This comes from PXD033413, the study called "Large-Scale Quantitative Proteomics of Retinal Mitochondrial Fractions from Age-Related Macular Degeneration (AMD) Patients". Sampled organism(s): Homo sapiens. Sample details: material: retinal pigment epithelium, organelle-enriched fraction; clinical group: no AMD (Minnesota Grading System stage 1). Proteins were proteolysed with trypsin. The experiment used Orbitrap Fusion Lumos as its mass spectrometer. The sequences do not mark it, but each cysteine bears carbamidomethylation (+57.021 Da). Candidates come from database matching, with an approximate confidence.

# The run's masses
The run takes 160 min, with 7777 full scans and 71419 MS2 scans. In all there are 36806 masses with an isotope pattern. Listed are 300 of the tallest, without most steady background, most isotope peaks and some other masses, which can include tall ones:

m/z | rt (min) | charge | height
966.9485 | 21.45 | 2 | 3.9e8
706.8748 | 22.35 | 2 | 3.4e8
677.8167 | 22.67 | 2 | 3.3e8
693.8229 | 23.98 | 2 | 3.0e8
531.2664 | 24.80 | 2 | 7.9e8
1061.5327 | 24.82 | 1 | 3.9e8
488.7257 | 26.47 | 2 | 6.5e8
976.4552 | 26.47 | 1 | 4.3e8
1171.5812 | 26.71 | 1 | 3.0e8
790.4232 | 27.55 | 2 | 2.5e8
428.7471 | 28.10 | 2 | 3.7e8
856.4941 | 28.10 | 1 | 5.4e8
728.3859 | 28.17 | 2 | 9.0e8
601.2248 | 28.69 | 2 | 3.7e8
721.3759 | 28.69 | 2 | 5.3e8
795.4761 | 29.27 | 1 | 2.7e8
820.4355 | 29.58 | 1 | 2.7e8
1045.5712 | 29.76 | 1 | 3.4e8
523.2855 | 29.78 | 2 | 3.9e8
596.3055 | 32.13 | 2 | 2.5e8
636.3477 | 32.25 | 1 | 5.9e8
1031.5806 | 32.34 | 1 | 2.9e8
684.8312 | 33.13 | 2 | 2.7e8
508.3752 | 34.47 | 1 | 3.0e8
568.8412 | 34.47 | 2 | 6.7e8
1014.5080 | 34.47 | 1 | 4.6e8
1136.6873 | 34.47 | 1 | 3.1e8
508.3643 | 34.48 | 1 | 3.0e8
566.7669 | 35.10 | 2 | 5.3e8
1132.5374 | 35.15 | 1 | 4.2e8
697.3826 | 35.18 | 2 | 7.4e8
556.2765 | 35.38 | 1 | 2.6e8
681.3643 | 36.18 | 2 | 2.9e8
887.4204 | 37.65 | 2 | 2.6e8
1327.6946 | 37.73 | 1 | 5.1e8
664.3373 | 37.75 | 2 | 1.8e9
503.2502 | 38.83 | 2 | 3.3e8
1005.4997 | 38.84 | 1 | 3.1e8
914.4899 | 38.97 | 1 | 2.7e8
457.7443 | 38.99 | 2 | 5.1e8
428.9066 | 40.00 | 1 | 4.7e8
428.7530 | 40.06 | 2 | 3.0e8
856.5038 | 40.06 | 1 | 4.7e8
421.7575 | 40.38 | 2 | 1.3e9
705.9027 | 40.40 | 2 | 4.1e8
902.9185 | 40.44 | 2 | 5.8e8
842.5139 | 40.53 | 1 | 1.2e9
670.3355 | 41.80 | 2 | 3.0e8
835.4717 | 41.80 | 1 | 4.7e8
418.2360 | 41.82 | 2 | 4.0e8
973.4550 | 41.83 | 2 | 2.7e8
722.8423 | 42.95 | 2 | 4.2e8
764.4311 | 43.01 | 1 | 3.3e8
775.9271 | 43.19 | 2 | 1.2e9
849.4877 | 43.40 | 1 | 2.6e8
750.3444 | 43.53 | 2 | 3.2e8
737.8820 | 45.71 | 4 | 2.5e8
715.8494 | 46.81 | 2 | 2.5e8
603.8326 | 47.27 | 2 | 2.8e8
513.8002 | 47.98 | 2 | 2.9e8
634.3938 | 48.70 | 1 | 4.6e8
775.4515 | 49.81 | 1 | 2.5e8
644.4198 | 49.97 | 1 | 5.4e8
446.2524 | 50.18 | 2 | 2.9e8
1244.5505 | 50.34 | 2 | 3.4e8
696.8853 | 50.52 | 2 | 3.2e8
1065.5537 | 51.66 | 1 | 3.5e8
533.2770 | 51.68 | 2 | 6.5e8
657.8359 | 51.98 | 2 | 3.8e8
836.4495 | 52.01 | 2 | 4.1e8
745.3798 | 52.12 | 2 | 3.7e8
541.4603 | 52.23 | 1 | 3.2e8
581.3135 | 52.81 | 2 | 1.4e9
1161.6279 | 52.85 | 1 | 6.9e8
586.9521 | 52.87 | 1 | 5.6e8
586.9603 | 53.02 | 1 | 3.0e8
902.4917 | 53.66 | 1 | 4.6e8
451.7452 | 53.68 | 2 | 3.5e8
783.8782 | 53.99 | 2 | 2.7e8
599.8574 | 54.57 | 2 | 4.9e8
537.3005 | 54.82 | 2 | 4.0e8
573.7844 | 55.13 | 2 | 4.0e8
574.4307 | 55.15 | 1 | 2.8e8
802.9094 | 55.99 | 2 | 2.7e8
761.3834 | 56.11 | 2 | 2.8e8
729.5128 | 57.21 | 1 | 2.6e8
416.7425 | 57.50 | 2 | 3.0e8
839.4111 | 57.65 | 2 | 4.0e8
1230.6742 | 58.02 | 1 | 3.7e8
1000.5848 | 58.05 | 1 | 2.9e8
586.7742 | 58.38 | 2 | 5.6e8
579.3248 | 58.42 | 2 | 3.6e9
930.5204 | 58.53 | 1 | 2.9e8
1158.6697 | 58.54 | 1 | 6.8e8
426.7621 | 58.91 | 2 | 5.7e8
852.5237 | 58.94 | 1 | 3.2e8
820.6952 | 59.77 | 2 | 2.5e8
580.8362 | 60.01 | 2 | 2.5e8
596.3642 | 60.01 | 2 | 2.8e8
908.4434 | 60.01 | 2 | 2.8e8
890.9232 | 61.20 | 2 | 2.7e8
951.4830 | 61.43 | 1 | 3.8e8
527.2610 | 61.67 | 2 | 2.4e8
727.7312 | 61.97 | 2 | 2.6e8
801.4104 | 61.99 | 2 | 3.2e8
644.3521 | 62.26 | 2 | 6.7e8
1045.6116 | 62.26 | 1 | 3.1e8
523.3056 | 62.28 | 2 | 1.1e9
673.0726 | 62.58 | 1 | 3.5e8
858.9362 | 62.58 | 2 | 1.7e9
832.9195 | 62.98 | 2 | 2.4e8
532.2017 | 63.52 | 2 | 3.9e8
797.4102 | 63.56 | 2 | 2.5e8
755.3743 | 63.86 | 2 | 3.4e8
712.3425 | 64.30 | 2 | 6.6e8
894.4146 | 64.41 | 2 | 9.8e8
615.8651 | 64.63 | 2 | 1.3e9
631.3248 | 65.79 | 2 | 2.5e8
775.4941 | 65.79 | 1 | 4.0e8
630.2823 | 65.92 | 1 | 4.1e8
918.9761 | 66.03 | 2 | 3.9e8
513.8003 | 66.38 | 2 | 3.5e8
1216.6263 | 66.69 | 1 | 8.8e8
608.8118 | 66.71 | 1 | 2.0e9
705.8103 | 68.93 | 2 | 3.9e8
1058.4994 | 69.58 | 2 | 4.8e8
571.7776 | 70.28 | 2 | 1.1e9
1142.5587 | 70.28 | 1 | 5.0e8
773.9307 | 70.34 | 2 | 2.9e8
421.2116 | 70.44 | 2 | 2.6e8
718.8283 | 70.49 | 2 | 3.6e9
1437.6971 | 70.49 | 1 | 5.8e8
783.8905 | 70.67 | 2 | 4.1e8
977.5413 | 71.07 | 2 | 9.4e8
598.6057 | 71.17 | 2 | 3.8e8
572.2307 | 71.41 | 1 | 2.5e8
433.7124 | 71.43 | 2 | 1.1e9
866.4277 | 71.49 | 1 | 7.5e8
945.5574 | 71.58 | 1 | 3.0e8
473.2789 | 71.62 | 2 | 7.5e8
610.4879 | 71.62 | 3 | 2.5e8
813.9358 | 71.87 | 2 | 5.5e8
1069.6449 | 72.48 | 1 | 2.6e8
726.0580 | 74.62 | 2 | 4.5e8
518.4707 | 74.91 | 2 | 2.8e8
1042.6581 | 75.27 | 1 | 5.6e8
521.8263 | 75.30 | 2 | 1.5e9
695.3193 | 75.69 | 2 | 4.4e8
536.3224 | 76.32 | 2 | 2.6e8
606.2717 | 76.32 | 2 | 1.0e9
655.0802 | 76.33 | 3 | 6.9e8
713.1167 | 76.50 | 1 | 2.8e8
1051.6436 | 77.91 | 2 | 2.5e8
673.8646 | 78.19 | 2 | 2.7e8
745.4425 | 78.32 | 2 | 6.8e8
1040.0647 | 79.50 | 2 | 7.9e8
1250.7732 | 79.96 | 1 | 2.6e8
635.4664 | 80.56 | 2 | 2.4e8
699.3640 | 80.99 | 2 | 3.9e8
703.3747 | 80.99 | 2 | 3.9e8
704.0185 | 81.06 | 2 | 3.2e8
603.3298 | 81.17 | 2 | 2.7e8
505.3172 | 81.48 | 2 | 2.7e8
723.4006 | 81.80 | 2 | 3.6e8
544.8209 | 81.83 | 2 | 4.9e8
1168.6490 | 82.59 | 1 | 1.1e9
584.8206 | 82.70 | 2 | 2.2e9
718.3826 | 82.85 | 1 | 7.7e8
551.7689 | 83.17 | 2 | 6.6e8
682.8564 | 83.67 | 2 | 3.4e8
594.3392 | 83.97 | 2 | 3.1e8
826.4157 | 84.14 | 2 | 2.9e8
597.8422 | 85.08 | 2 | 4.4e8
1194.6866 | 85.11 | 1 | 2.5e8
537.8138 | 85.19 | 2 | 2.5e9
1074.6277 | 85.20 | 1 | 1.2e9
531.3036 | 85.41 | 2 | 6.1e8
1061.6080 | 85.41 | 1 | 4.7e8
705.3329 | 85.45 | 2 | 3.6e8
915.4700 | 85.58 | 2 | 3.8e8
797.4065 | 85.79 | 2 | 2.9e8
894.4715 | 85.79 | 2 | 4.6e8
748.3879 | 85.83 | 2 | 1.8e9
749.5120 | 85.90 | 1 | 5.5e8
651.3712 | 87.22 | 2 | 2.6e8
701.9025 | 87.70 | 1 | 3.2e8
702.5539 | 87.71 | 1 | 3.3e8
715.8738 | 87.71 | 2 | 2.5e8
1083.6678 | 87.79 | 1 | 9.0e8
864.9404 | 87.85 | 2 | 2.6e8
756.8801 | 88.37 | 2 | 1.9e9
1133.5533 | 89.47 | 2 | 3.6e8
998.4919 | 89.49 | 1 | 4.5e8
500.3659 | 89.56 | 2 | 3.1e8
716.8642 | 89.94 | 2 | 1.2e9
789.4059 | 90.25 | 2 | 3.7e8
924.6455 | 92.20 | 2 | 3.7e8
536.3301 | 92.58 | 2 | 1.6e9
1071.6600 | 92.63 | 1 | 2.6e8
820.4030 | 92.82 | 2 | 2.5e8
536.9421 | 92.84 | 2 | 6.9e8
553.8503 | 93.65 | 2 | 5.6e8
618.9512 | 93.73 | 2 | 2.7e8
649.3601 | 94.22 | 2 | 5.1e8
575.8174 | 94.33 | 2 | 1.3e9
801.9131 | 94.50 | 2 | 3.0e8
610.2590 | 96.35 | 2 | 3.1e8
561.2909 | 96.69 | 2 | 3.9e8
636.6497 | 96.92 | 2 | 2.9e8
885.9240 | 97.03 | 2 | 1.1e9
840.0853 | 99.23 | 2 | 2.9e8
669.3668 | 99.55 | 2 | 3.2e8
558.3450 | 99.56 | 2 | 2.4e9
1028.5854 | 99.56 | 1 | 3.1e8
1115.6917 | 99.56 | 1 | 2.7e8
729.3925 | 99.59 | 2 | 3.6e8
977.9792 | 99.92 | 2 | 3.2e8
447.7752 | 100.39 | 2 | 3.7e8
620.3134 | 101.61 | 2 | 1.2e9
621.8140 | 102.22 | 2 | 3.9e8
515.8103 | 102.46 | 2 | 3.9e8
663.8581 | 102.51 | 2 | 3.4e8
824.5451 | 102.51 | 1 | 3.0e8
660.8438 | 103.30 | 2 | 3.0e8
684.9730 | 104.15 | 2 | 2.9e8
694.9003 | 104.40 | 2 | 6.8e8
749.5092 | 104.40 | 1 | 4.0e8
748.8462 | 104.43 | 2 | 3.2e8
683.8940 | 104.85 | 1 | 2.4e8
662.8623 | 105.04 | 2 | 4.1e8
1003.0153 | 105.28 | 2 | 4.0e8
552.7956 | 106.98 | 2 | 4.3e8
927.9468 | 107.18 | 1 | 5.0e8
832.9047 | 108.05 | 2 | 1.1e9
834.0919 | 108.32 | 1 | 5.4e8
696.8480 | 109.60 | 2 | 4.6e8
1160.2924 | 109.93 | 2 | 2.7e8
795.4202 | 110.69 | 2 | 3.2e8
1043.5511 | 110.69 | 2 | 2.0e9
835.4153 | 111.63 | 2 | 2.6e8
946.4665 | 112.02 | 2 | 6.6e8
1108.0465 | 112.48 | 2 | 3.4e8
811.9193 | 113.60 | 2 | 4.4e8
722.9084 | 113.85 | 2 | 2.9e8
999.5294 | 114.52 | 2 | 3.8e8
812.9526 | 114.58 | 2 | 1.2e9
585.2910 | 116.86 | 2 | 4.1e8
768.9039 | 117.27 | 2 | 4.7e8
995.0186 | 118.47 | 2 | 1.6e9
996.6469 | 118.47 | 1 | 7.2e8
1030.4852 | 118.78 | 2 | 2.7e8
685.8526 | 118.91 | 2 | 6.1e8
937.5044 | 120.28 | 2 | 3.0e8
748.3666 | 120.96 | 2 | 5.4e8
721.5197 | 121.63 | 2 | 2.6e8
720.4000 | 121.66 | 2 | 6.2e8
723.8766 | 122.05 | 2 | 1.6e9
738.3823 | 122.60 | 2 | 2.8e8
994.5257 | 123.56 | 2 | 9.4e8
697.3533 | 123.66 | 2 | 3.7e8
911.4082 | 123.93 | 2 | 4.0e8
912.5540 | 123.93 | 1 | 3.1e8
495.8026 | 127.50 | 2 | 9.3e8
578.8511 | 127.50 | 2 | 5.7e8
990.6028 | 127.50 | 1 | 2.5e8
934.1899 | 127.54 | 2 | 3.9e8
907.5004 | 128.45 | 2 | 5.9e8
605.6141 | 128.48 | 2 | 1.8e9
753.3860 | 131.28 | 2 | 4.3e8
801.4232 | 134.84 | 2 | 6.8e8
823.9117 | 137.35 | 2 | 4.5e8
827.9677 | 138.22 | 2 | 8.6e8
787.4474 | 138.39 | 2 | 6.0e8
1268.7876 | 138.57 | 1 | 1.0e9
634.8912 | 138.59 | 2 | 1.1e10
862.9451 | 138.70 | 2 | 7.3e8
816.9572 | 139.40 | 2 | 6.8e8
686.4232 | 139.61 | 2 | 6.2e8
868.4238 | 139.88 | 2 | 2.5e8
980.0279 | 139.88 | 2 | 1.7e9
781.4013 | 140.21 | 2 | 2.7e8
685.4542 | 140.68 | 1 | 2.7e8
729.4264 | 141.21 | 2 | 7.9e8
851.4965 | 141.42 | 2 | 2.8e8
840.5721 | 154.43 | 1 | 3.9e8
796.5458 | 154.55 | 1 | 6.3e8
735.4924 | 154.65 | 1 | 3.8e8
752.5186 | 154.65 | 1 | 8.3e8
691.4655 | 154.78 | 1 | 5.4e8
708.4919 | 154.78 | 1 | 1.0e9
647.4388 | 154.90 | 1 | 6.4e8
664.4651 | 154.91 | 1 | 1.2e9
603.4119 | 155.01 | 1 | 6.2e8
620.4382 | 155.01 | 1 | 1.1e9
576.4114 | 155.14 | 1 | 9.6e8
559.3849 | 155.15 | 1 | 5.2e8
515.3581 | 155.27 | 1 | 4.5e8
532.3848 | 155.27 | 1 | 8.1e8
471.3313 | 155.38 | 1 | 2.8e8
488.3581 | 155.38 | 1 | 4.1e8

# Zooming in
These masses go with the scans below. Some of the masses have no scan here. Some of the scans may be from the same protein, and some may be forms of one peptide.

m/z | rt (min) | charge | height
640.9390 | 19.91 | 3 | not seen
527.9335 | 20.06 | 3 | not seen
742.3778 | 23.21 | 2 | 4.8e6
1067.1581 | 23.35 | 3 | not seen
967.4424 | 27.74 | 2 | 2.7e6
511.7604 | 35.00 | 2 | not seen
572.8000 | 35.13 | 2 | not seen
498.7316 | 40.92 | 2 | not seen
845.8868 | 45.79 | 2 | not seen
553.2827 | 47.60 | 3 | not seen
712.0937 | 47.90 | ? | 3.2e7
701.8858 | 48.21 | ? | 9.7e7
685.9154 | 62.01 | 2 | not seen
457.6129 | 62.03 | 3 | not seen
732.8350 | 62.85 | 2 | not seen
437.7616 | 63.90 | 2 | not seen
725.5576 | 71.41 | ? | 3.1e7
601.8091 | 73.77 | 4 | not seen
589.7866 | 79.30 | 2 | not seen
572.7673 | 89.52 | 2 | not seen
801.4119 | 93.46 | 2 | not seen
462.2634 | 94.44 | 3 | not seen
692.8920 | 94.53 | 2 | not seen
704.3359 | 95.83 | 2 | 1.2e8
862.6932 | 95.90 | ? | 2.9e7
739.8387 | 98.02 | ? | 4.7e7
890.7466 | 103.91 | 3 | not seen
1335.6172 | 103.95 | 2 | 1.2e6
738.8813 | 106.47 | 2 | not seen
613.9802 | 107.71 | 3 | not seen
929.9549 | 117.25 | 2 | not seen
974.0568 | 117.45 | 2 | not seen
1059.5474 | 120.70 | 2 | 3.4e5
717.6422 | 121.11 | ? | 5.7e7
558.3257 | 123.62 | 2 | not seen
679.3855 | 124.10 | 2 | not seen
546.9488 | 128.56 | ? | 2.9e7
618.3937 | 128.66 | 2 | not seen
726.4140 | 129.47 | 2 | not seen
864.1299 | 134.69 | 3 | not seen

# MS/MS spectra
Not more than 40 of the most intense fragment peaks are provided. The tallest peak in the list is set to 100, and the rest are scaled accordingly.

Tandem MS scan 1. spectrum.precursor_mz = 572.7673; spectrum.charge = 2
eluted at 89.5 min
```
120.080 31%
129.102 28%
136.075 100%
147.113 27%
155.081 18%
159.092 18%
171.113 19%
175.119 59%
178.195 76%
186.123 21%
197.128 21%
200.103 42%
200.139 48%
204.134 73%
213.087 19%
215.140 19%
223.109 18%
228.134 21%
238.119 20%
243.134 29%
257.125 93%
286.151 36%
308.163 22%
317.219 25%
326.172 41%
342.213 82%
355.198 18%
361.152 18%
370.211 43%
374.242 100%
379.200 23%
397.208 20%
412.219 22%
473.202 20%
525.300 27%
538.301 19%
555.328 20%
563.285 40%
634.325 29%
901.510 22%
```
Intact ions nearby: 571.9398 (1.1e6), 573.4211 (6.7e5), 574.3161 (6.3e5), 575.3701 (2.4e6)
Fragment matches: nothing assigned
Shortlist: no confident match

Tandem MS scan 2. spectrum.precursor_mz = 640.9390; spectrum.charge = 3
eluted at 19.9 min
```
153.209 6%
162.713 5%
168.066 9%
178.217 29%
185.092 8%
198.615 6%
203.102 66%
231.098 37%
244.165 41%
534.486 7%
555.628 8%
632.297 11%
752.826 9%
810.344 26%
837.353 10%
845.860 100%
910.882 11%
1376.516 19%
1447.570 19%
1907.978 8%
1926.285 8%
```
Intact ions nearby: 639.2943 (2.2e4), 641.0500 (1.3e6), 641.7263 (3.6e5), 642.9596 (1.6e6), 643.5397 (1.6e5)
Fragment matches: 244.17 is y2+ +PK | 752.83 is y14++ | 810.34 is y15++ +D | 845.86 is y16++ +A | 231.10 is b2+ +TE | 837.35 is y16-NH3++ | 203.10 is a2+
Shortlist:
1. TEADEDRGQGDSSEEAPK (low)

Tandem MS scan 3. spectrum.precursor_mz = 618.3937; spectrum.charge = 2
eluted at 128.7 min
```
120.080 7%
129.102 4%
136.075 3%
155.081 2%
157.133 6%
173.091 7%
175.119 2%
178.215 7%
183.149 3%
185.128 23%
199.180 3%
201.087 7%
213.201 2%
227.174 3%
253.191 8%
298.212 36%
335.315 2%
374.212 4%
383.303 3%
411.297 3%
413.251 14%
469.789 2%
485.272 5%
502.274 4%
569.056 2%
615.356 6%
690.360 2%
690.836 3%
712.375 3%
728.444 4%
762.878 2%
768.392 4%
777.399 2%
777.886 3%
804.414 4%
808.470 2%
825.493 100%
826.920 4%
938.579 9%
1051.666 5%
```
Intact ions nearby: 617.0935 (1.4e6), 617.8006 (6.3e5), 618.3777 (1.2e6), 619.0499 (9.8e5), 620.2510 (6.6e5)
Fragment matches: 825.49 is y7+ | 413.25 is y7++ | 938.58 is y8+ +L | 469.79 is y8++ | 227.17 is b2+ +LL | 298.21 is b3+ +A | 411.30 is b4+ +L | 129.10 is y1-H2O+ | 808.47 is y7-NH3+ | 199.18 is a2+ | 383.30 is a4+ | 157.13 is internal-LA-CO | 185.13 is internal-LA
Shortlist:
1. LLALVKHVQSK (fairly high)

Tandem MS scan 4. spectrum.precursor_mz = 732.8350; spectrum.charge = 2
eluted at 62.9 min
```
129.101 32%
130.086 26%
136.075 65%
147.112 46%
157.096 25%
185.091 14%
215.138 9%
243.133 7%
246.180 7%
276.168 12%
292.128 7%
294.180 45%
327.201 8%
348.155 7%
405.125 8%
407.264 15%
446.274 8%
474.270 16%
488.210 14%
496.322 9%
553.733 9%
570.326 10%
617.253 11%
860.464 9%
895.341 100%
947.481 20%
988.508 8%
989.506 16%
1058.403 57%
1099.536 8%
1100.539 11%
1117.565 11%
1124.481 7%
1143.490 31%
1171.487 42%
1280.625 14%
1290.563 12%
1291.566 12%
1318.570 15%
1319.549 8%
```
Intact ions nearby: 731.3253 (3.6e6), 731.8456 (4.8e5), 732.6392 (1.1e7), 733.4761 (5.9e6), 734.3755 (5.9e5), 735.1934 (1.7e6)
Fragment matches: 147.11 is y1+ +K | 294.18 is y2+ +F | 407.26 is y3+ +L | 570.33 is y4+ +Y | 488.21 is b4+ | 617.25 is b5+ +E | 895.34 is b7+ +YD | 1058.40 is b8+ +Y | 1171.49 is b9+ +L | 129.10 is y1-H2O+ | 130.09 is y1-NH3+ | 276.17 is y2-H2O+ | 1143.49 is a9+ | 136.08 is imm. Y
Shortlist:
1. TRDDEYDYLFK (high)

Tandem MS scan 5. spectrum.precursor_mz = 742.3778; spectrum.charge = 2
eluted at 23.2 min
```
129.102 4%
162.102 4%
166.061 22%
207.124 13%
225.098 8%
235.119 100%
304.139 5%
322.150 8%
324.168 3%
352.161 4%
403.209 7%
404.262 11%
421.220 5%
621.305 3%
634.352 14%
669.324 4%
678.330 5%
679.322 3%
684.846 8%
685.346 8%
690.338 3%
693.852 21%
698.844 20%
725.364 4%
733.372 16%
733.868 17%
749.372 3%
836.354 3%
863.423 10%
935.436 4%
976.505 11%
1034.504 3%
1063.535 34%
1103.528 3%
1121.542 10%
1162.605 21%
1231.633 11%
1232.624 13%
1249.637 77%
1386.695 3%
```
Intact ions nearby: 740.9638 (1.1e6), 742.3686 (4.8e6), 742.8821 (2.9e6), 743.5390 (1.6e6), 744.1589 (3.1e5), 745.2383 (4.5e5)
Fragment matches: 404.26 is y3+ +TRK | 634.35 is y5+ +TE | 749.37 is y6+ +D | 863.42 is y7+ +N | 976.51 is y8+ +L | 1063.54 is y9+ +S | 1162.61 is y10+ +V | 1249.64 is y11+ +S | 1386.70 is y12+ +H | 693.85 is y12++ | 235.12 is b2+ +PH | 322.15 is b3+ +S | 421.22 is b4+ +V | 669.32 is b12++ | 129.10 is y1-H2O+ | 1231.63 is y11-H2O+ | 684.85 is y12-H2O++ | 304.14 is b3-H2O+ | 403.21 is b4-H2O+ | 207.12 is a2+ | 733.37 is precursor-H2O++ | 733.87 is precursor-NH3++ | 225.10 is internal-HS | 324.17 is internal-HSV | 685.35 is y12-H2O++ isotope
Shortlist:
1. PHSVSLNDTETRK (high)

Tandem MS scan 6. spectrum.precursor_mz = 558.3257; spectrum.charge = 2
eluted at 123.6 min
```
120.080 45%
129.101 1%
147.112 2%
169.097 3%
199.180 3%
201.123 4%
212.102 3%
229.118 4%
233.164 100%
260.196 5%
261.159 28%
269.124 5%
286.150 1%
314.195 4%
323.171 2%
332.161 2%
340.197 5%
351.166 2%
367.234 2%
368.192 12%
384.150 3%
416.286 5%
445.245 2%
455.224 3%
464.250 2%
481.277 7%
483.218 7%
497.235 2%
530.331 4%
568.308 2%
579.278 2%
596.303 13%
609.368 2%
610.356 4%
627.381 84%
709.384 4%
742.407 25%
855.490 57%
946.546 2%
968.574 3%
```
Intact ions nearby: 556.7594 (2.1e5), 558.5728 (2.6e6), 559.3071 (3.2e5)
Fragment matches: 147.11 is y1+ +K | 260.20 is y2+ +I | 416.29 is y4+ +GV | 530.33 is y5+ +N | 627.38 is y6+ +P | 314.20 is y6++ | 742.41 is y7+ +D | 855.49 is y8+ +I | 968.57 is y9+ +I | 261.16 is b2+ +FI | 129.10 is y1-H2O+ | 610.36 is y6-NH3+ | 568.31 is b5-H2O+ | 233.16 is a2+ | 201.12 is internal-ID-CO | 212.10 is internal-PN | 229.12 is internal-ID | 269.12 is internal-PNG | 368.19 is internal-PNGV | 384.15 is internal-DPNG | 481.28 is internal-PNGVI | 120.08 is imm. F
Shortlist:
1. FIIDPNGVIK (high)

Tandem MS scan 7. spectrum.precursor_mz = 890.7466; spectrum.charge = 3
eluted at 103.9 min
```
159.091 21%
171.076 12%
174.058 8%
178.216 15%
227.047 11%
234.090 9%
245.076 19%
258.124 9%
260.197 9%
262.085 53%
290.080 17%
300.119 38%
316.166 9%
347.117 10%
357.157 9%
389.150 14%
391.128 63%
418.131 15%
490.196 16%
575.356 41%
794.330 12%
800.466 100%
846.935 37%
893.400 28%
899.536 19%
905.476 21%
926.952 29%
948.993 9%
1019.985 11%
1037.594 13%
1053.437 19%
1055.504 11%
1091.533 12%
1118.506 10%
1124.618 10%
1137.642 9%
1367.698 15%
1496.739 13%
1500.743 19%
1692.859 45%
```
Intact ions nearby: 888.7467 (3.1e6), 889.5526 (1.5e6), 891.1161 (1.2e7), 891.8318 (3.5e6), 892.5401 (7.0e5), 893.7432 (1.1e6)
Fragment matches: 260.20 is y2+ +LK | 575.36 is y5+ +PAF | 800.47 is y7+ +PQ | 899.54 is y8+ +V | 1137.64 is y10+ +TH | 1367.70 is y12+ +DD | 1496.74 is y13+ +E | 1692.86 is y15+ +PV | 846.94 is y15++ | 926.95 is y16++ +C | 1019.99 is y17++ +W | 1055.50 is y18++ +A | 262.09 is b2+ +TC | 391.13 is b3+ +E | 490.20 is b4+ +V | 234.09 is a2+ | 245.08 is internal-ED | 258.12 is internal-AW | 290.08 is internal-CE | 316.17 is internal-PAF | 347.12 is internal-WC | 357.16 is internal-CPV | 389.15 is internal-CEV | 159.09 is imm. W
Shortlist:
1. TCEVAAWCPVEDDTHVPQPAFLK (high)

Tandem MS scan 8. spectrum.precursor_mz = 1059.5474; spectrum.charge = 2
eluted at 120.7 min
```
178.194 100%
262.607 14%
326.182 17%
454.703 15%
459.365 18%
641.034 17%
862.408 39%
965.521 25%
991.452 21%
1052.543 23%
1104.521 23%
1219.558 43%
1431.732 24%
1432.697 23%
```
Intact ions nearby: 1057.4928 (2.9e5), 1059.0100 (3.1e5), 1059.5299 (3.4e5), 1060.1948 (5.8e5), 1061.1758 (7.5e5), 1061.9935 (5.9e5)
Fragment matches: 862.41 is y8+ | 991.45 is y9+ +E | 1104.52 is y10+ +L | 1219.56 is y11+ +D | 1431.73 is y13+ +LV
Shortlist:
1. YVPRAVLVDLEPGTMDSVR via the M+1 peak (fairly high)

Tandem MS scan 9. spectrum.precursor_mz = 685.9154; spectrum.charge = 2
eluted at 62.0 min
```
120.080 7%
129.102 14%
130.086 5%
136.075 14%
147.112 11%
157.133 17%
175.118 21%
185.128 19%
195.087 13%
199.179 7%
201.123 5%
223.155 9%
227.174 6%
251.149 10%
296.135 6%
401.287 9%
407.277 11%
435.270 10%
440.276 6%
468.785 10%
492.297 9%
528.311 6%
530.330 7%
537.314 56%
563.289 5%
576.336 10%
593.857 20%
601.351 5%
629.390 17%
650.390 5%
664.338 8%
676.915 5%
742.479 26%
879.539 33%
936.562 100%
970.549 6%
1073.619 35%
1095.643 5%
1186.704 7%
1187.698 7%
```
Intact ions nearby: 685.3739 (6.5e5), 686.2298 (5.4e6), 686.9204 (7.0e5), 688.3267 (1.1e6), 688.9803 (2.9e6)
Fragment matches: 175.12 is y1+ +R | 401.29 is y3+ +LL | 530.33 is y4+ +E | 629.39 is y5+ +V | 742.48 is y6+ +I | 879.54 is y7+ +H | 440.28 is y7++ | 936.56 is y8+ +G | 468.79 is y8++ | 1073.62 is y9+ +H | 537.31 is y9++ | 1186.70 is y10+ +L | 593.86 is y10++ | 650.39 is y11++ +L | 185.13 is b2+ +AL | 435.27 is b4+ +LH | 492.30 is b5+ +G | 970.55 is b9+ | 528.31 is y9-H2O++ | 157.13 is a2+ | 407.28 is a4+ | 676.92 is precursor-H2O++ | 195.09 is internal-HG | 199.18 is internal-LL-CO | 223.16 is internal-LH-CO | 227.17 is internal-LL | 251.15 is internal-LH | 1187.70 is y10+ isotope
Shortlist:
1. ALLHGHIVELLR (high)

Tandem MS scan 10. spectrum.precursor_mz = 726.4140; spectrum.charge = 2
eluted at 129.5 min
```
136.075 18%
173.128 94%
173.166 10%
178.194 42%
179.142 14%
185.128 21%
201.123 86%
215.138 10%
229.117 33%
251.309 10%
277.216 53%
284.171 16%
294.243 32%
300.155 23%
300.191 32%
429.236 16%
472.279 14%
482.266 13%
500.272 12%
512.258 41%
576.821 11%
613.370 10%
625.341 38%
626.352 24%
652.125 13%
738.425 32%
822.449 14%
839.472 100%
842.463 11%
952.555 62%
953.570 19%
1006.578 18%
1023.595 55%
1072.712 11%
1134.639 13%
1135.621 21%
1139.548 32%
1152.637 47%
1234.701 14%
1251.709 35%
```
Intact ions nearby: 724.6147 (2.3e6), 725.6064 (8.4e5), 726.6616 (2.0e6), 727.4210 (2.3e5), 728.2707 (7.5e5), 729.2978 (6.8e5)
Fragment matches: 284.17 is y2+ +HK | 512.26 is y4+ +NN | 625.34 is y5+ +L | 738.43 is y6+ +L | 839.47 is y7+ +T | 952.56 is y8+ +L | 1023.60 is y9+ +A | 1152.64 is y10+ +E | 576.82 is y10++ | 1251.71 is y11+ +V | 626.35 is y11++ | 201.12 is b2+ +SI | 300.19 is b3+ +V | 429.24 is b4+ +E | 500.27 is b5+ +A | 822.45 is y7-NH3+ | 482.27 is b5-H2O+ | 173.13 is a2+ | 472.28 is a5+ | 185.13 is internal-AL | 215.14 is internal-LT | 229.12 is internal-VE | 300.16 is internal-VEA
Shortlist:
1. SIVEALTLLNNHK (high)

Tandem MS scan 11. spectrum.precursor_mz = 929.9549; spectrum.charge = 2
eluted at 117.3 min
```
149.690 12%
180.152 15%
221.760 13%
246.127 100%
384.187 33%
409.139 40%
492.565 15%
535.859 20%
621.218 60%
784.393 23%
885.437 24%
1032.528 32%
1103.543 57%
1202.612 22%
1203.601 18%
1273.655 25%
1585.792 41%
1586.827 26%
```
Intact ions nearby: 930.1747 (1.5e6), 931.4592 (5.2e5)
Fragment matches: 784.39 is y6+ | 885.44 is y7+ +T | 1103.54 is y9+ +AF | 1202.61 is y10+ +V | 1273.66 is y11+ +A | 1585.79 is y14+ +PSQ | 246.13 is a2+ | 384.19 is internal-PSQA
Shortlist:
1. CIPSQAVAFTTYELMK (fairly high)

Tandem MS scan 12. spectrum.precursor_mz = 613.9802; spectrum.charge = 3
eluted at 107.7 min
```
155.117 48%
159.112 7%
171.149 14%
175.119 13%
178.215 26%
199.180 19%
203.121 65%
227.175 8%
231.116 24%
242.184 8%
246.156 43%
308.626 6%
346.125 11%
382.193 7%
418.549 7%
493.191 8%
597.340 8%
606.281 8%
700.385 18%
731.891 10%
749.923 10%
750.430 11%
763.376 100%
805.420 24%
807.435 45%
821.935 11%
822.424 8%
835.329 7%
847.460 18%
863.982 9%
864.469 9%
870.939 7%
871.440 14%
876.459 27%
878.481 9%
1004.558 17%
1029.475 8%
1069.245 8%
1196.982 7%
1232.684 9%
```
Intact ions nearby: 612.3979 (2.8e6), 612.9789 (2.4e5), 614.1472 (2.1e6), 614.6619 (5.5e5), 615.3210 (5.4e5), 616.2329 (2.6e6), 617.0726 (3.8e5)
Fragment matches: 175.12 is y1+ +R | 246.16 is y2+ +A | 763.38 is y7+ | 382.19 is y7++ | 876.46 is y8+ +L | 1004.56 is y9+ +K | 1232.68 is y11+ +DL | 731.89 is y13++ +TE | 805.42 is y14++ +F | 870.94 is y15++ +M | 231.12 is b2+ +VM | 203.12 is a2+ | 346.13 is internal-TED | 493.19 is internal-FTED | 871.44 is y15++ isotope
Shortlist:
1. VMFTEDLKLPASFDAR (high)

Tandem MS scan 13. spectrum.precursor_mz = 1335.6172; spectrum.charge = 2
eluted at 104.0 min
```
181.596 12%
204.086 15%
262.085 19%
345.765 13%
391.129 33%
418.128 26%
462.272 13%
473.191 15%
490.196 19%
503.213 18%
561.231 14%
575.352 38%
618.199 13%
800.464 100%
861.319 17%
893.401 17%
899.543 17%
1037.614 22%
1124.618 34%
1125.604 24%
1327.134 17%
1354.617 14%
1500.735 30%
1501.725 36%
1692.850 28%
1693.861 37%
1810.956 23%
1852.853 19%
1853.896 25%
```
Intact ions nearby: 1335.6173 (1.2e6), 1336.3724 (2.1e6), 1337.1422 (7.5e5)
Same neutral mass as scan 7, at another charge and at about the same time. The peaks in common include scan 7's b2+, b3+, b4+, y5+, y7+, y8+ and y15+.
Fragment matches: 575.35 is y5+ | 800.46 is y7+ +PQ | 899.54 is y8+ +V | 1692.85 is y15+ | 262.09 is b2+ +TC | 391.13 is b3+ +E | 490.20 is b4+ +V | 561.23 is b5+ +A | 1693.86 is y15+ isotope
Shortlist:
1. TCEVAAWCPVEDDTHVPQPAFLK (fairly high)

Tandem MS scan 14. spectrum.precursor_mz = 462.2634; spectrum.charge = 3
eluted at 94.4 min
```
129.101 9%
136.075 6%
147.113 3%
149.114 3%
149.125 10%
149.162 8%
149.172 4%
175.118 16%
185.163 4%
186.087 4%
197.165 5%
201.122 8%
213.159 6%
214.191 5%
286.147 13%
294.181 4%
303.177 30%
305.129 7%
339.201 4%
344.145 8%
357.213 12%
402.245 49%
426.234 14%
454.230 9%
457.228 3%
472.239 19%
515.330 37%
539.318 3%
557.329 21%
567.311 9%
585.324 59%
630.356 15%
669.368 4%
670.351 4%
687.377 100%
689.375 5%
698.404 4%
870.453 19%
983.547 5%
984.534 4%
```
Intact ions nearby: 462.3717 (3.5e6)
Fragment matches: 175.12 is y1+ +R | 303.18 is y2+ +Q | 402.25 is y3+ +V | 515.33 is y4+ +L | 630.36 is y5+ +D | 687.38 is y6+ +G | 357.21 is b3+ +KID | 472.24 is b4+ +D | 585.32 is b5+ +L | 698.40 is b6+ +I | 870.45 is b8+ +GD | 983.55 is b9+ +L | 286.15 is y2-NH3+ | 669.37 is y6-H2O+ | 670.35 is y6-NH3+ | 339.20 is b3-H2O+ | 454.23 is b4-H2O+ | 567.31 is b5-H2O+ | 214.19 is a2+ | 557.33 is a5+ | 185.16 is internal-LV-CO | 213.16 is internal-LV | 344.15 is internal-IDD | 457.23 is internal-IDDL
Shortlist:
1. KIDDLIGDLVQR (high)

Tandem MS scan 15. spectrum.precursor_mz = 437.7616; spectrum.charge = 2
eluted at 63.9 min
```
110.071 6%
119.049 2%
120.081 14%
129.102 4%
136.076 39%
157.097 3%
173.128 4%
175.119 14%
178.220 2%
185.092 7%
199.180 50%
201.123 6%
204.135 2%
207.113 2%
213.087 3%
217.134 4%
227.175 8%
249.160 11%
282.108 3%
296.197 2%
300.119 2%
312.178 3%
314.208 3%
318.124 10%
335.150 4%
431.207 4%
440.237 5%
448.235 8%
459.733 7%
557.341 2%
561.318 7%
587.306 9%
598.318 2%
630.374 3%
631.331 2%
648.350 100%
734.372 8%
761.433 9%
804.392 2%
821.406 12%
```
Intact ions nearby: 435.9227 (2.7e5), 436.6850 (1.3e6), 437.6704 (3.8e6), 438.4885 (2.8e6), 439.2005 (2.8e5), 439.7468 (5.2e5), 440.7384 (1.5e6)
Fragment matches: 175.12 is y1+ +R | 335.15 is y2+ +C | 448.24 is y3+ +I | 561.32 is y4+ +L | 648.35 is y5+ +S | 761.43 is y6+ +I | 227.18 is b2+ +LI | 314.21 is b3+ +S | 318.12 is y2-NH3+ | 431.21 is y3-NH3+ | 296.20 is b3-H2O+ | 199.18 is a2+ | 173.13 is internal-IS-CO | 201.12 is internal-IS
Shortlist:
1. LISLICR (high)

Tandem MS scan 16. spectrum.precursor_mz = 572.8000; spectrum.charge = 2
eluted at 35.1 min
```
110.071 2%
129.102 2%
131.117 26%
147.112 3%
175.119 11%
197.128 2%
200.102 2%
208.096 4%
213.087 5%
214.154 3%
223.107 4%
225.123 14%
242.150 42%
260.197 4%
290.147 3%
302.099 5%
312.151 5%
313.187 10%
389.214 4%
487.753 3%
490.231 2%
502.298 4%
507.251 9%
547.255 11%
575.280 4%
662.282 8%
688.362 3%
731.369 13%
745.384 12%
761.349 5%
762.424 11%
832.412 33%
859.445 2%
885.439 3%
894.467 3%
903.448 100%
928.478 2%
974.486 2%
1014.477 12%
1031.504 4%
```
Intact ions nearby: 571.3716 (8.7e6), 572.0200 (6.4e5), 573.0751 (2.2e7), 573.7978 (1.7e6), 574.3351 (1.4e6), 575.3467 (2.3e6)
Fragment matches: 175.12 is y1+ +R | 290.15 is y2+ +D | 389.21 is y3+ +V | 502.30 is y4+ +L | 688.36 is y6+ +DA | 745.38 is y7+ +G | 832.41 is y8+ +S | 903.45 is y9+ +A | 1031.50 is y10+ +Q | 242.15 is b2+ +LQ | 313.19 is b3+ +A | 885.44 is y9-H2O+ | 1014.48 is y10-NH3+ | 507.25 is y10-H2O++ | 225.12 is b2-NH3+ | 214.15 is a2+ | 200.10 is internal-QA
Shortlist:
1. LQASGDALVDR (high)
Probable co-eluting peptide: LQAAVDGPMDK/2 at m/z 572.79, with 147.11 is y1+ | 490.23 is y4+ | 547.26 is y5+ | 662.28 is y6+ | 761.35 is y7+

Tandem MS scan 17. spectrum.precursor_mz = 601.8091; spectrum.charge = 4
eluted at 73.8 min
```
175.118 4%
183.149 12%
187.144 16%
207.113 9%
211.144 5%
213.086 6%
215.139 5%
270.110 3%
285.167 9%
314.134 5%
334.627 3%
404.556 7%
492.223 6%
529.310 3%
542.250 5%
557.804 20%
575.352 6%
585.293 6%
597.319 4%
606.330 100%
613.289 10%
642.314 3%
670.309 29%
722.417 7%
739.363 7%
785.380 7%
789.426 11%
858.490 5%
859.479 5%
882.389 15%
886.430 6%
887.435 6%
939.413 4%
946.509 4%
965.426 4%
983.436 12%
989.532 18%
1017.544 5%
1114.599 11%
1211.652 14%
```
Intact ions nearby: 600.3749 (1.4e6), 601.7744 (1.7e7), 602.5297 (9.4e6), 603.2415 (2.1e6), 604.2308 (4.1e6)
Fragment matches: 175.12 is y1+ +R | 575.35 is y5+ | 722.42 is y6+ +F | 859.48 is y7+ +H | 946.51 is y8+ +S | 1017.54 is y9+ +A | 1114.60 is y10+ +P | 557.80 is y10++ | 1211.65 is y11+ +P | 606.33 is y11++ | 404.56 is y11+++ | 285.17 is b2+ +RQ | 542.25 is b4+ +PC | 613.29 is b5+ +A | 670.31 is b6+ +G | 882.39 is b8+ +PD | 983.44 is b9+ +T | 492.22 is b9++ | 965.43 is b9-H2O+ | 585.29 is a5+ | 642.31 is a6+ | 183.15 is internal-PI-CO | 211.14 is internal-PI | 213.09 is internal-PD | 270.11 is internal-GPD | 314.13 is internal-PDT
Shortlist:
1. RQPCAGPDTPIPPASHFSLSLR (high)

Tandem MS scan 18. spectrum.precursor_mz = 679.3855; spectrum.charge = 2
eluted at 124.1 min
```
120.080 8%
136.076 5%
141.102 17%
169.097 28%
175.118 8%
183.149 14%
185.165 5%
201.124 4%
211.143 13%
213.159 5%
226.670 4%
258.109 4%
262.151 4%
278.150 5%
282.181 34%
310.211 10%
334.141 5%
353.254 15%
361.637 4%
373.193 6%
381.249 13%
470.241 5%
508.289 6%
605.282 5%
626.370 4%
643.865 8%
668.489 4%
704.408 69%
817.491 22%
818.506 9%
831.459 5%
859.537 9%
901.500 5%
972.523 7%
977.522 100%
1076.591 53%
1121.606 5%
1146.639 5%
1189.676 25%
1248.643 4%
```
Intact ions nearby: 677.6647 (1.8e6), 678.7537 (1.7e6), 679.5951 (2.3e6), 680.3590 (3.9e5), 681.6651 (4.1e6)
Fragment matches: 175.12 is y1+ +R | 262.15 is y2+ +S | 508.29 is y4+ +FV | 704.41 is y6+ +PV | 817.49 is y7+ +L | 977.52 is y8+ +C | 1076.59 is y9+ +V | 1189.68 is y10+ +L | 643.87 is y11++ +P | 169.10 is b2+ +AP | 282.18 is b3+ +L | 381.25 is b4+ +V | 141.10 is a2+ | 353.25 is a4+ | 183.15 is internal-PL-CO | 185.17 is internal-LV-CO | 211.14 is internal-PL | 213.16 is internal-LV | 310.21 is internal-PLV | 373.19 is internal-LVC | 470.24 is internal-PLVC | 120.08 is imm. F
Shortlist:
1. APLVCLPVFVSR (high)

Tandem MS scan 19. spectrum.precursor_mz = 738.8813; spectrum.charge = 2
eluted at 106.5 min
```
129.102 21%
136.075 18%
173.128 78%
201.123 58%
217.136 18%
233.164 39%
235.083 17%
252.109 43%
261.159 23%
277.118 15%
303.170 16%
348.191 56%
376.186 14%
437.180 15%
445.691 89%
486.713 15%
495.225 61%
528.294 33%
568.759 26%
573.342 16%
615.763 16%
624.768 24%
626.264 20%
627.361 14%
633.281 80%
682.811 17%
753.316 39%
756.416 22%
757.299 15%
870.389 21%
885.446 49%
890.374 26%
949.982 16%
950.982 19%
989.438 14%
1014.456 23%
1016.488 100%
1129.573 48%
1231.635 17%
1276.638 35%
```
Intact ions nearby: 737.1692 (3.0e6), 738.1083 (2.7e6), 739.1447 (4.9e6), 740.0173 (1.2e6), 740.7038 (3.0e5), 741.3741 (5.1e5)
Fragment matches: 528.29 is y4+ | 627.36 is y5+ +V | 885.45 is y7+ +EE | 1016.49 is y8+ +M | 1129.57 is y9+ +L | 1276.64 is y10+ +F | 201.12 is b2+ +SL | 348.19 is b3+ +F | 129.10 is y1-H2O+ | 173.13 is a2+
Shortlist:
1. SLFLMEEVHMIK (high)

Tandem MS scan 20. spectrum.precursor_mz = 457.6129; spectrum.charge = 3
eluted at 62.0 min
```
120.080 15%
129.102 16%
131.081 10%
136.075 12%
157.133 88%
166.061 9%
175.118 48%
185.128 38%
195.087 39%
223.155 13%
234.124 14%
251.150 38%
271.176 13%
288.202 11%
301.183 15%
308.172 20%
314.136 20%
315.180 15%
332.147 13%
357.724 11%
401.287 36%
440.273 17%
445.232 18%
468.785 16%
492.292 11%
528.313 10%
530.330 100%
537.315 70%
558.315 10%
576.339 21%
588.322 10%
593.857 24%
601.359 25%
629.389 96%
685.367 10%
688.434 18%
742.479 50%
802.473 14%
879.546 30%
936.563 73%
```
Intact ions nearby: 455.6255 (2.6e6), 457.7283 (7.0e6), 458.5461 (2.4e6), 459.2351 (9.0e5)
Same neutral mass as scan 9, in a different charge state and at about the same time. Shared peaks include scan 9's y5+, y6+, y7+, y7++, y8+, y8++, y9++ and y10++.
Fragment matches: 175.12 is y1+ +R | 288.20 is y2+ +L | 401.29 is y3+ +L | 530.33 is y4+ +E | 629.39 is y5+ +V | 742.48 is y6+ +I | 879.55 is y7+ +H | 440.27 is y7++ | 936.56 is y8+ +G | 468.79 is y8++ | 537.32 is y9++ +H | 593.86 is y10++ +L | 185.13 is b2+ +AL | 492.29 is b5+ +LHG | 315.18 is b6++ +H | 271.18 is y2-NH3+ | 528.31 is y9-H2O++ | 157.13 is a2+ | 195.09 is internal-HG | 223.16 is internal-LH-CO | 251.15 is internal-LH | 308.17 is internal-LHG | 332.15 is internal-HGH | 445.23 is internal-LHGH
Shortlist:
1. ALLHGHIVELLR (high)

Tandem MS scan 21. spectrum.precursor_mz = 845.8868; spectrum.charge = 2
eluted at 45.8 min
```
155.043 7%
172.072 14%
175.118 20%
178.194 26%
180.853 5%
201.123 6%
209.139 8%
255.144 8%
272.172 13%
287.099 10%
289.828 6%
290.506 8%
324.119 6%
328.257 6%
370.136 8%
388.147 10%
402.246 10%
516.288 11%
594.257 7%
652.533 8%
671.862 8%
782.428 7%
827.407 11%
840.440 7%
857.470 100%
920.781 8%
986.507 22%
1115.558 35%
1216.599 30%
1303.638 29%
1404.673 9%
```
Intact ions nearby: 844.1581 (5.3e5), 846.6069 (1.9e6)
Fragment matches: 175.12 is y1+ +R | 402.25 is y3+ +VQ | 516.29 is y4+ +N | 857.47 is y7+ +PML | 986.51 is y8+ +E | 1115.56 is y9+ +E | 1216.60 is y10+ +T | 1303.64 is y11+ +S | 1404.67 is y12+ +T | 172.07 is b2+ +NG | 287.10 is b3+ +D | 388.15 is b4+ +T | 840.44 is y7-NH3+ | 155.04 is b2-NH3+ | 370.14 is b4-H2O+
Shortlist:
1. NGDTSTEEPMLNVQR (high)

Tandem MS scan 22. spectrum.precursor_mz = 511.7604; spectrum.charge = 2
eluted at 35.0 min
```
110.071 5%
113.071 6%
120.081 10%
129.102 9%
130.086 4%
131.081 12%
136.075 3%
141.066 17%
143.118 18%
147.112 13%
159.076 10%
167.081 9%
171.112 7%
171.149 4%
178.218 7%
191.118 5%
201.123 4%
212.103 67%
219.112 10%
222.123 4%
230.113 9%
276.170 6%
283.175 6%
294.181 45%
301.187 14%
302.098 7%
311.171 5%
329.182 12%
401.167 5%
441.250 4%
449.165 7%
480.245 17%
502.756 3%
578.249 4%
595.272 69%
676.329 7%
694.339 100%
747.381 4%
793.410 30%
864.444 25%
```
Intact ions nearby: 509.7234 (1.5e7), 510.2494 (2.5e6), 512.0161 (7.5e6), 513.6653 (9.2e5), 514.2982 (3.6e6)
Fragment matches: 147.11 is y1+ +K | 294.18 is y2+ +F | 480.25 is y4+ +GE | 595.27 is y5+ +N(+0.98) | 694.34 is y6+ +V | 793.41 is y7+ +V | 864.44 is y8+ +A | 159.08 is b2+ +GT | 230.11 is b3+ +A | 329.18 is b4+ +V | 129.10 is y1-H2O+ | 130.09 is y1-NH3+ | 276.17 is y2-H2O+ | 578.25 is y5-NH3+ | 676.33 is y6-H2O+ | 141.07 is b2-H2O+ | 212.10 is b3-H2O+ | 311.17 is b4-H2O+ | 131.08 is a2+ | 301.19 is a4+ | 502.76 is precursor-H2O++ | 143.12 is internal-AV-CO | 171.11 is internal-AV | 302.10 is internal-N(+0.98)GE | 401.17 is internal-VN(+0.98)GE | 449.17 is internal-N(+0.98)GEF | 120.08 is imm. F
Shortlist:
1. GTAVVN(+0.98)GEFK (high)

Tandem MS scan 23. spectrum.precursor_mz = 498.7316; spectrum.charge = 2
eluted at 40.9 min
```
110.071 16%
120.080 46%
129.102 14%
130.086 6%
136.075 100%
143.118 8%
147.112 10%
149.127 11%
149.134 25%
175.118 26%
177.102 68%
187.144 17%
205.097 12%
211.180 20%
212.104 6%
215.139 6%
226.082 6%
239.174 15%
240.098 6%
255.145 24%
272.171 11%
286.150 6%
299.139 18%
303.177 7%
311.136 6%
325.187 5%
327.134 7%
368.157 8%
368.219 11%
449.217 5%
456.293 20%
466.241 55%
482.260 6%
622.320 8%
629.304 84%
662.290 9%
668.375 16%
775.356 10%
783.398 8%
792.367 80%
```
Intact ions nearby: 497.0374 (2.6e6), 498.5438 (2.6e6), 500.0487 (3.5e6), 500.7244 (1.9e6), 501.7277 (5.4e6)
Fragment matches: 175.12 is y1+ +R | 303.18 is y2+ +Q | 466.24 is y3+ +Y | 629.30 is y4+ +Y | 792.37 is y5+ +Y | 205.10 is b2+ +GF | 368.16 is b3+ +Y | 286.15 is y2-NH3+ | 449.22 is y3-NH3+ | 177.10 is a2+ | 299.14 is internal-YY-CO | 327.13 is internal-YY | 120.08 is imm. F | 136.08 is imm. Y
Shortlist:
1. GFYYYQR (high)

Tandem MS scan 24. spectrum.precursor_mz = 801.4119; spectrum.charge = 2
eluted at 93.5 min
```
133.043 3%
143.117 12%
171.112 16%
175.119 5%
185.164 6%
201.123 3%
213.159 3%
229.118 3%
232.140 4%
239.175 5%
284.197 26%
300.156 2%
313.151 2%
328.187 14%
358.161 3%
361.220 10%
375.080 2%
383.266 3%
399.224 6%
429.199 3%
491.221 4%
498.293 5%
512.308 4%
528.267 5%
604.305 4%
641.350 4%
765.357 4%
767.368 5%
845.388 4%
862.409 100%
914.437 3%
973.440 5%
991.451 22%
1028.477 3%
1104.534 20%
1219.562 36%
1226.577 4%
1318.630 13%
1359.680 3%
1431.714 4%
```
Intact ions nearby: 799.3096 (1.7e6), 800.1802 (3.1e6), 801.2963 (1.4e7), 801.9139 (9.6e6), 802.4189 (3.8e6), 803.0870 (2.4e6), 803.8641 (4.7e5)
Fragment matches: 175.12 is y1+ +R | 361.22 is y3+ +SV | 765.36 is y7+ | 862.41 is y8+ +P | 991.45 is y9+ +E | 1104.53 is y10+ +L | 1219.56 is y11+ +D | 1318.63 is y12+ +V | 1431.71 is y13+ +L | 171.11 is b2+ +AV | 284.20 is b3+ +L | 383.27 is b4+ +V | 498.29 is b5+ +D | 845.39 is y8-NH3+ | 973.44 is y9-H2O+ | 143.12 is a2+ | 185.16 is internal-VL-CO | 201.12 is internal-DL-CO | 213.16 is internal-VL | 229.12 is internal-DL | 328.19 is internal-LVD | 358.16 is internal-DLE
Shortlist:
1. AVLVDLEPGTMDSVR (high)

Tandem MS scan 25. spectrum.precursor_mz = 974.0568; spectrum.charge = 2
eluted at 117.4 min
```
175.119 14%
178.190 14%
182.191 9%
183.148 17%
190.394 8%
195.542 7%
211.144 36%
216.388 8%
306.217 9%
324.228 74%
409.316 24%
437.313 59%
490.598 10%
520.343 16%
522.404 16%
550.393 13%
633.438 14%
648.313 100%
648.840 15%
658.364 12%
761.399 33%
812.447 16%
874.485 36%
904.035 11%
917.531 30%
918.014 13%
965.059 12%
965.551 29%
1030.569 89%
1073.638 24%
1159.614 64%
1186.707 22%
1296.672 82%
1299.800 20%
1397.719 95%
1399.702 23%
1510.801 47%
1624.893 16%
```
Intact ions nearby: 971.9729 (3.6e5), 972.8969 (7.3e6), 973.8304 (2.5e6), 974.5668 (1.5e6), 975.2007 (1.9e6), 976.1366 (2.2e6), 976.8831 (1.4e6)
Fragment matches: 175.12 is y1+ +R | 648.31 is y6+ | 761.40 is y7+ +L | 874.49 is y8+ +L | 1030.57 is y10+ +GV | 1159.61 is y11+ +E | 1296.67 is y12+ +H | 648.84 is y12++ | 1397.72 is y13+ +T | 1510.80 is y14+ +L | 812.45 is y15++ +L | 211.14 is b2+ +LP | 324.23 is b3+ +L | 437.31 is b4+ +L | 550.39 is b5+ +L | 1073.64 is b10+ | 1186.71 is b11+ +L | 1299.80 is b12+ +L | 306.22 is b3-H2O+ | 633.44 is b6-H2O+ | 183.15 is a2+ | 409.32 is a4+ | 522.40 is a5+ | 965.06 is precursor-H2O++ | 965.55 is precursor-NH3++
Shortlist:
1. LPLLLTHEGVLLPGSTMR (high)

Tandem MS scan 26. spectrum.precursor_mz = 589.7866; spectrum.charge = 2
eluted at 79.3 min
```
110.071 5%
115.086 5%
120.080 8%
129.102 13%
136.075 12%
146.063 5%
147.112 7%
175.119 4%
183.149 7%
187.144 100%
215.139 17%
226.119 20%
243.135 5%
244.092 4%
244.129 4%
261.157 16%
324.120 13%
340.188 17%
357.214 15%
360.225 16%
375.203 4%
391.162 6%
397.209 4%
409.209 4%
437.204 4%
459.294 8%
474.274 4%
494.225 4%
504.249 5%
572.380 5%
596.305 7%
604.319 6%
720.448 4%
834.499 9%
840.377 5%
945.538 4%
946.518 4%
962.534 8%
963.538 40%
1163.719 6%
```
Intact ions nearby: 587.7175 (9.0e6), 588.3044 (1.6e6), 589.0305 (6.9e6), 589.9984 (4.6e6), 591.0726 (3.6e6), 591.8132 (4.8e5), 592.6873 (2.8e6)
Fragment matches: 357.21 is y3+ +PQI | 324.12 is b3+ +(-18.01)-EDP | 437.20 is b4+ +L | 494.23 is b5+ +G | 243.14 is y2-NH3+ | 340.19 is y3-NH3+ | 409.21 is a4+
Shortlist:
1. (-18.01)-EDPLGEAQPQI (low)

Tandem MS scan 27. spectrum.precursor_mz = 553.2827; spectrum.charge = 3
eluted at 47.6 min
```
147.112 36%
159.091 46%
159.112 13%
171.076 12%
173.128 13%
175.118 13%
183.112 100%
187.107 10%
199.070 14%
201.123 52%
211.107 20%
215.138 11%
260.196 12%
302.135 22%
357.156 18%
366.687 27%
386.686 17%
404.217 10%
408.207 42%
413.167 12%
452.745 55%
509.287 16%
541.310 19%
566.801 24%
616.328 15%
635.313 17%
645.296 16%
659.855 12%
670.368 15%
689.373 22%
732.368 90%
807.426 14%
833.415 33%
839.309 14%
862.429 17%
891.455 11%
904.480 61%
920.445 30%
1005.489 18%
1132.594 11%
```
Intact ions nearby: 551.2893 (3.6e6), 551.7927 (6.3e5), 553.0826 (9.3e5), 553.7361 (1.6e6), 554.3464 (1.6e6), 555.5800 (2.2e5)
Fragment matches: 147.11 is y1+ +K | 260.20 is y2+ +I | 670.37 is y5+ +CHL | 807.43 is y6+ +H | 404.22 is y6++ | 904.48 is y7+ +P | 452.75 is y7++ | 509.29 is y8++ +L | 1132.59 is y9+ +D | 566.80 is y9++ | 616.33 is y10++ +V | 659.86 is y11++ +S | 211.11 is b2-H2O+ | 201.12 is a2+ | 302.14 is internal-SVD | 413.17 is internal-E(-18.01)SVD
Shortlist:
1. EVE(-18.01)SVDLPHCHLIK (low)
2. E(-18.01)VESVDLPHCHLIK (low)
3. EVES(-18.01)VDLPHCHLIK (very low)
These differ only in where the modification sits.

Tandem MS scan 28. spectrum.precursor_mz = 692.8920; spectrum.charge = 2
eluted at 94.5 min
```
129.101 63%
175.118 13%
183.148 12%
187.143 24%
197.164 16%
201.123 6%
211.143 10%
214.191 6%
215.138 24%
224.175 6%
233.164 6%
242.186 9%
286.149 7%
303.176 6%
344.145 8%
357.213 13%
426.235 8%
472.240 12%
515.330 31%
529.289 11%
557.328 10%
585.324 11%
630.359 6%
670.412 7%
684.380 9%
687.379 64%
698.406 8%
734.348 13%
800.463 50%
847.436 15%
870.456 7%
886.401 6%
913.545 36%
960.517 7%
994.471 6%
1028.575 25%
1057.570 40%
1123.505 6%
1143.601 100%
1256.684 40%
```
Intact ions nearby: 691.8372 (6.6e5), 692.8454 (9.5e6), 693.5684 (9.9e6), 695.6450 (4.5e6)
Same neutral mass as scan 14, at another charge and at about the same time. Shared peaks include scan 14's b5+, b6+, b8+, y1+, y2+, y4+, y5+ and y6+.
Fragment matches: 175.12 is y1+ +R | 303.18 is y2+ +Q | 515.33 is y4+ +LV | 630.36 is y5+ +D | 687.38 is y6+ +G | 800.46 is y7+ +I | 913.55 is y8+ +L | 1028.58 is y9+ +D | 1143.60 is y10+ +D | 1256.68 is y11+ +I | 242.19 is b2+ +KI | 357.21 is b3+ +D | 472.24 is b4+ +D | 585.32 is b5+ +L | 698.41 is b6+ +I | 870.46 is b8+ +GD | 286.15 is y2-NH3+ | 224.18 is b2-H2O+ | 214.19 is a2+ | 557.33 is a5+ | 670.41 is a6+ | 684.38 is precursor-NH3++ | 344.15 is internal-IDD
Shortlist:
1. KIDDLIGDLVQR (high)

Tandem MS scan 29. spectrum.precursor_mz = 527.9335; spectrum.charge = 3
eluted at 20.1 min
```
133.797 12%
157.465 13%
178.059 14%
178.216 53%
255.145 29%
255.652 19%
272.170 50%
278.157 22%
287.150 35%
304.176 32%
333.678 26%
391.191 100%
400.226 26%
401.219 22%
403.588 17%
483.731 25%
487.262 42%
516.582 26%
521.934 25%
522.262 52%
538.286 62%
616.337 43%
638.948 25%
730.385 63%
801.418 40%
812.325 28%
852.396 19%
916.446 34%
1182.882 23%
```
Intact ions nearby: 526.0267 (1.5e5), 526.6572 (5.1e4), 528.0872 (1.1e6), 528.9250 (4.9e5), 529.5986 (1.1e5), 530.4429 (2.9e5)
Fragment matches: nothing assigned
Shortlist: none found

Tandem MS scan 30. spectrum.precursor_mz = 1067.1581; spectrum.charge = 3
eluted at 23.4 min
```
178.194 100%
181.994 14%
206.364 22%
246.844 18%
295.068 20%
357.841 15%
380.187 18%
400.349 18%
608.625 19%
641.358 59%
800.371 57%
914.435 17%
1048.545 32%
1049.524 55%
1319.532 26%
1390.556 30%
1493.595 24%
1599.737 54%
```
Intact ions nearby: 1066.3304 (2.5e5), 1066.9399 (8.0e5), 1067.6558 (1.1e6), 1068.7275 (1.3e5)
Fragment matches: nothing assigned
Shortlist: not identified

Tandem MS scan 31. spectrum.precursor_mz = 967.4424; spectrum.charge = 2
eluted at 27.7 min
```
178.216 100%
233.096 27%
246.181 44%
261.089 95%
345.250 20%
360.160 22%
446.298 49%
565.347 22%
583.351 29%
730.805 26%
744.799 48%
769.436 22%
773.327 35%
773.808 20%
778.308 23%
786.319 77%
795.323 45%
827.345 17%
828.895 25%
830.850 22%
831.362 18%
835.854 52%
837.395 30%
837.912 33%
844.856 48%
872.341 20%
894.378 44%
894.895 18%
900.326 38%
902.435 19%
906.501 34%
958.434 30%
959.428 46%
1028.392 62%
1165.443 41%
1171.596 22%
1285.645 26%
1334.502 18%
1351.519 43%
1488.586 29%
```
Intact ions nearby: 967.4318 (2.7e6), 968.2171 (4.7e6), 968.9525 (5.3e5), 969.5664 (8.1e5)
Fragment matches: 246.18 is y2+ +VK | 345.25 is y3+ +V | 446.30 is y4+ +T | 583.35 is y5+ +H | 769.44 is y6+ +W | 906.50 is y7+ +H | 1171.60 is y9+ +HQ | 1285.65 is y10+ +N | 837.40 is y13++ +VCE | 261.09 is b2+ +ME | 360.16 is b3+ +V | 900.33 is b7+ | 1028.39 is b8+ +Q | 1165.44 is b9+ +H | 1351.52 is b10+ +W | 1488.59 is b11+ +H | 744.80 is b11++ | 795.32 is b12++ +T | 844.86 is b13++ +V | 894.38 is b14++ +V | 565.35 is y5-H2O+ | 828.90 is y13-NH3++ | 1334.50 is b10-NH3+ | 786.32 is b12-H2O++ | 835.85 is b13-H2O++ | 233.10 is a2+ | 872.34 is a7+ | 958.43 is precursor-H2O++
Shortlist:
1. MEVCENHQHWHTVVK (high)

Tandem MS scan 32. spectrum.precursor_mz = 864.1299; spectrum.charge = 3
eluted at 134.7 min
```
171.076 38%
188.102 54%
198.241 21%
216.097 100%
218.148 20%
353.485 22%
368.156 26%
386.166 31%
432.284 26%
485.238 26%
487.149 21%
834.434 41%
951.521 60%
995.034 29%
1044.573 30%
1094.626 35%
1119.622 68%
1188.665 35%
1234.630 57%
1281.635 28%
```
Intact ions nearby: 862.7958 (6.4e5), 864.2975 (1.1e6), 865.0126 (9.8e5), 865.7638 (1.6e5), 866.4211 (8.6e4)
Fragment matches: 218.15 is y2+ +AK | 432.28 is y4+ +TI | 951.52 is y8+ | 1119.62 is y10+ +PA | 1234.63 is y11+ +D | 995.03 is y18++ | 1044.57 is y19++ +V | 216.10 is b2+ +NT | 386.17 is b4-H2O+ | 485.24 is b5-H2O+ | 188.10 is a2+
Shortlist:
1. NTSTVVSPSLLEKDPAFQMITIAK (fairly high)

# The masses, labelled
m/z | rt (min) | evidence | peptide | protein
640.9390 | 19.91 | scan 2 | TEADEDRGQGDSSEEAPK (uncertain) | SUSD5, if the peptide is right
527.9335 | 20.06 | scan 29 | unlabelled | -
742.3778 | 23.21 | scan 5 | PHSVSLNDTETRK | VAPA
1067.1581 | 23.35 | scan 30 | unlabelled | -
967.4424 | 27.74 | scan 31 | MEVCENHQHWHTVVK | APLP2
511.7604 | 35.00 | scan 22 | GTAVVN(+0.98)GEFK | PRDX3
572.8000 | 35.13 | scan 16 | LQASGDALVDR | COLEC12
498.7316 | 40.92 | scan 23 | GFYYYQR | OPA1
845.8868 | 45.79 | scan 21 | NGDTSTEEPMLNVQR | MRPS34
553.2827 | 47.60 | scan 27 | EVE(-18.01)SVDLPHCHLIK (site uncertain) | PON2
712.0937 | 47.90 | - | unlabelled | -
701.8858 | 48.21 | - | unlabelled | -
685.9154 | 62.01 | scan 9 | ALLHGHIVELLR | GPAM
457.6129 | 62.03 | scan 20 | ALLHGHIVELLR | GPAM
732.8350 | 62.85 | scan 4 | TRDDEYDYLFK | RAB11B (or a close relative)
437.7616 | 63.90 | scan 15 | LISLICR | PODXL
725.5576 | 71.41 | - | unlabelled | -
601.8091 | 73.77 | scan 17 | RQPCAGPDTPIPPASHFSLSLR | INPP5K
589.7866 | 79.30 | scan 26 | (-18.01)-EDPLGEAQPQI (only a guess) | INPP5K, if the peptide is right
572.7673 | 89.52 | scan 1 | unlabelled | -
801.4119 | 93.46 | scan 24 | AVLVDLEPGTMDSVR | TUBB4B (or a close relative)
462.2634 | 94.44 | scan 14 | KIDDLIGDLVQR | ENPP4
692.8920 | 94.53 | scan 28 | KIDDLIGDLVQR | ENPP4
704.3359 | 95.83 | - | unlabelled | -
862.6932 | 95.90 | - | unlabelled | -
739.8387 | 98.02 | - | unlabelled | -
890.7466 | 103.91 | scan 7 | TCEVAAWCPVEDDTHVPQPAFLK | P2RX4
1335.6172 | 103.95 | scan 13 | TCEVAAWCPVEDDTHVPQPAFLK | P2RX4
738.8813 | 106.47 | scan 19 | SLFLMEEVHMIK | ABCC5
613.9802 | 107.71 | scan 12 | VMFTEDLKLPASFDAR | CTSB
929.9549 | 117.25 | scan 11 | CIPSQAVAFTTYELMK | SLC25A16
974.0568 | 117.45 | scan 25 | LPLLLTHEGVLLPGSTMR | LONP2
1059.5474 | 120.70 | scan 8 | YVPRAVLVDLEPGTMDSVR via the M+1 peak | TUBB4B (or a close relative)
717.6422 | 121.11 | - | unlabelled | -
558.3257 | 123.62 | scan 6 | FIIDPNGVIK | PRDX3
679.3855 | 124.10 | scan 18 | APLVCLPVFVSR | C11orf54
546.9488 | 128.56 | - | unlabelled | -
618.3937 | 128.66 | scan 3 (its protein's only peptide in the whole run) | LLALVKHVQSK | UBXN7 (rests on one peptide)
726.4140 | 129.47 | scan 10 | SIVEALTLLNNHK | NDUFAF4
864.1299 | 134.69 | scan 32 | NTSTVVSPSLLEKDPAFQMITIAK | STXBP4

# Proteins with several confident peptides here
- Scans 6 and 22: 2 peptides of Thioredoxin-dependent peroxide reductase, mitochondrial (PRDX3, P30048). These scans cover residues 74-83 and 187-196 of its 256 residues.
- Scans 8 and 24: 2 peptides of Tubulin beta-4B chain (TUBB4B, P68371). These scans cover residues 59-77 of its 445 residues. Each could also come from a close relative.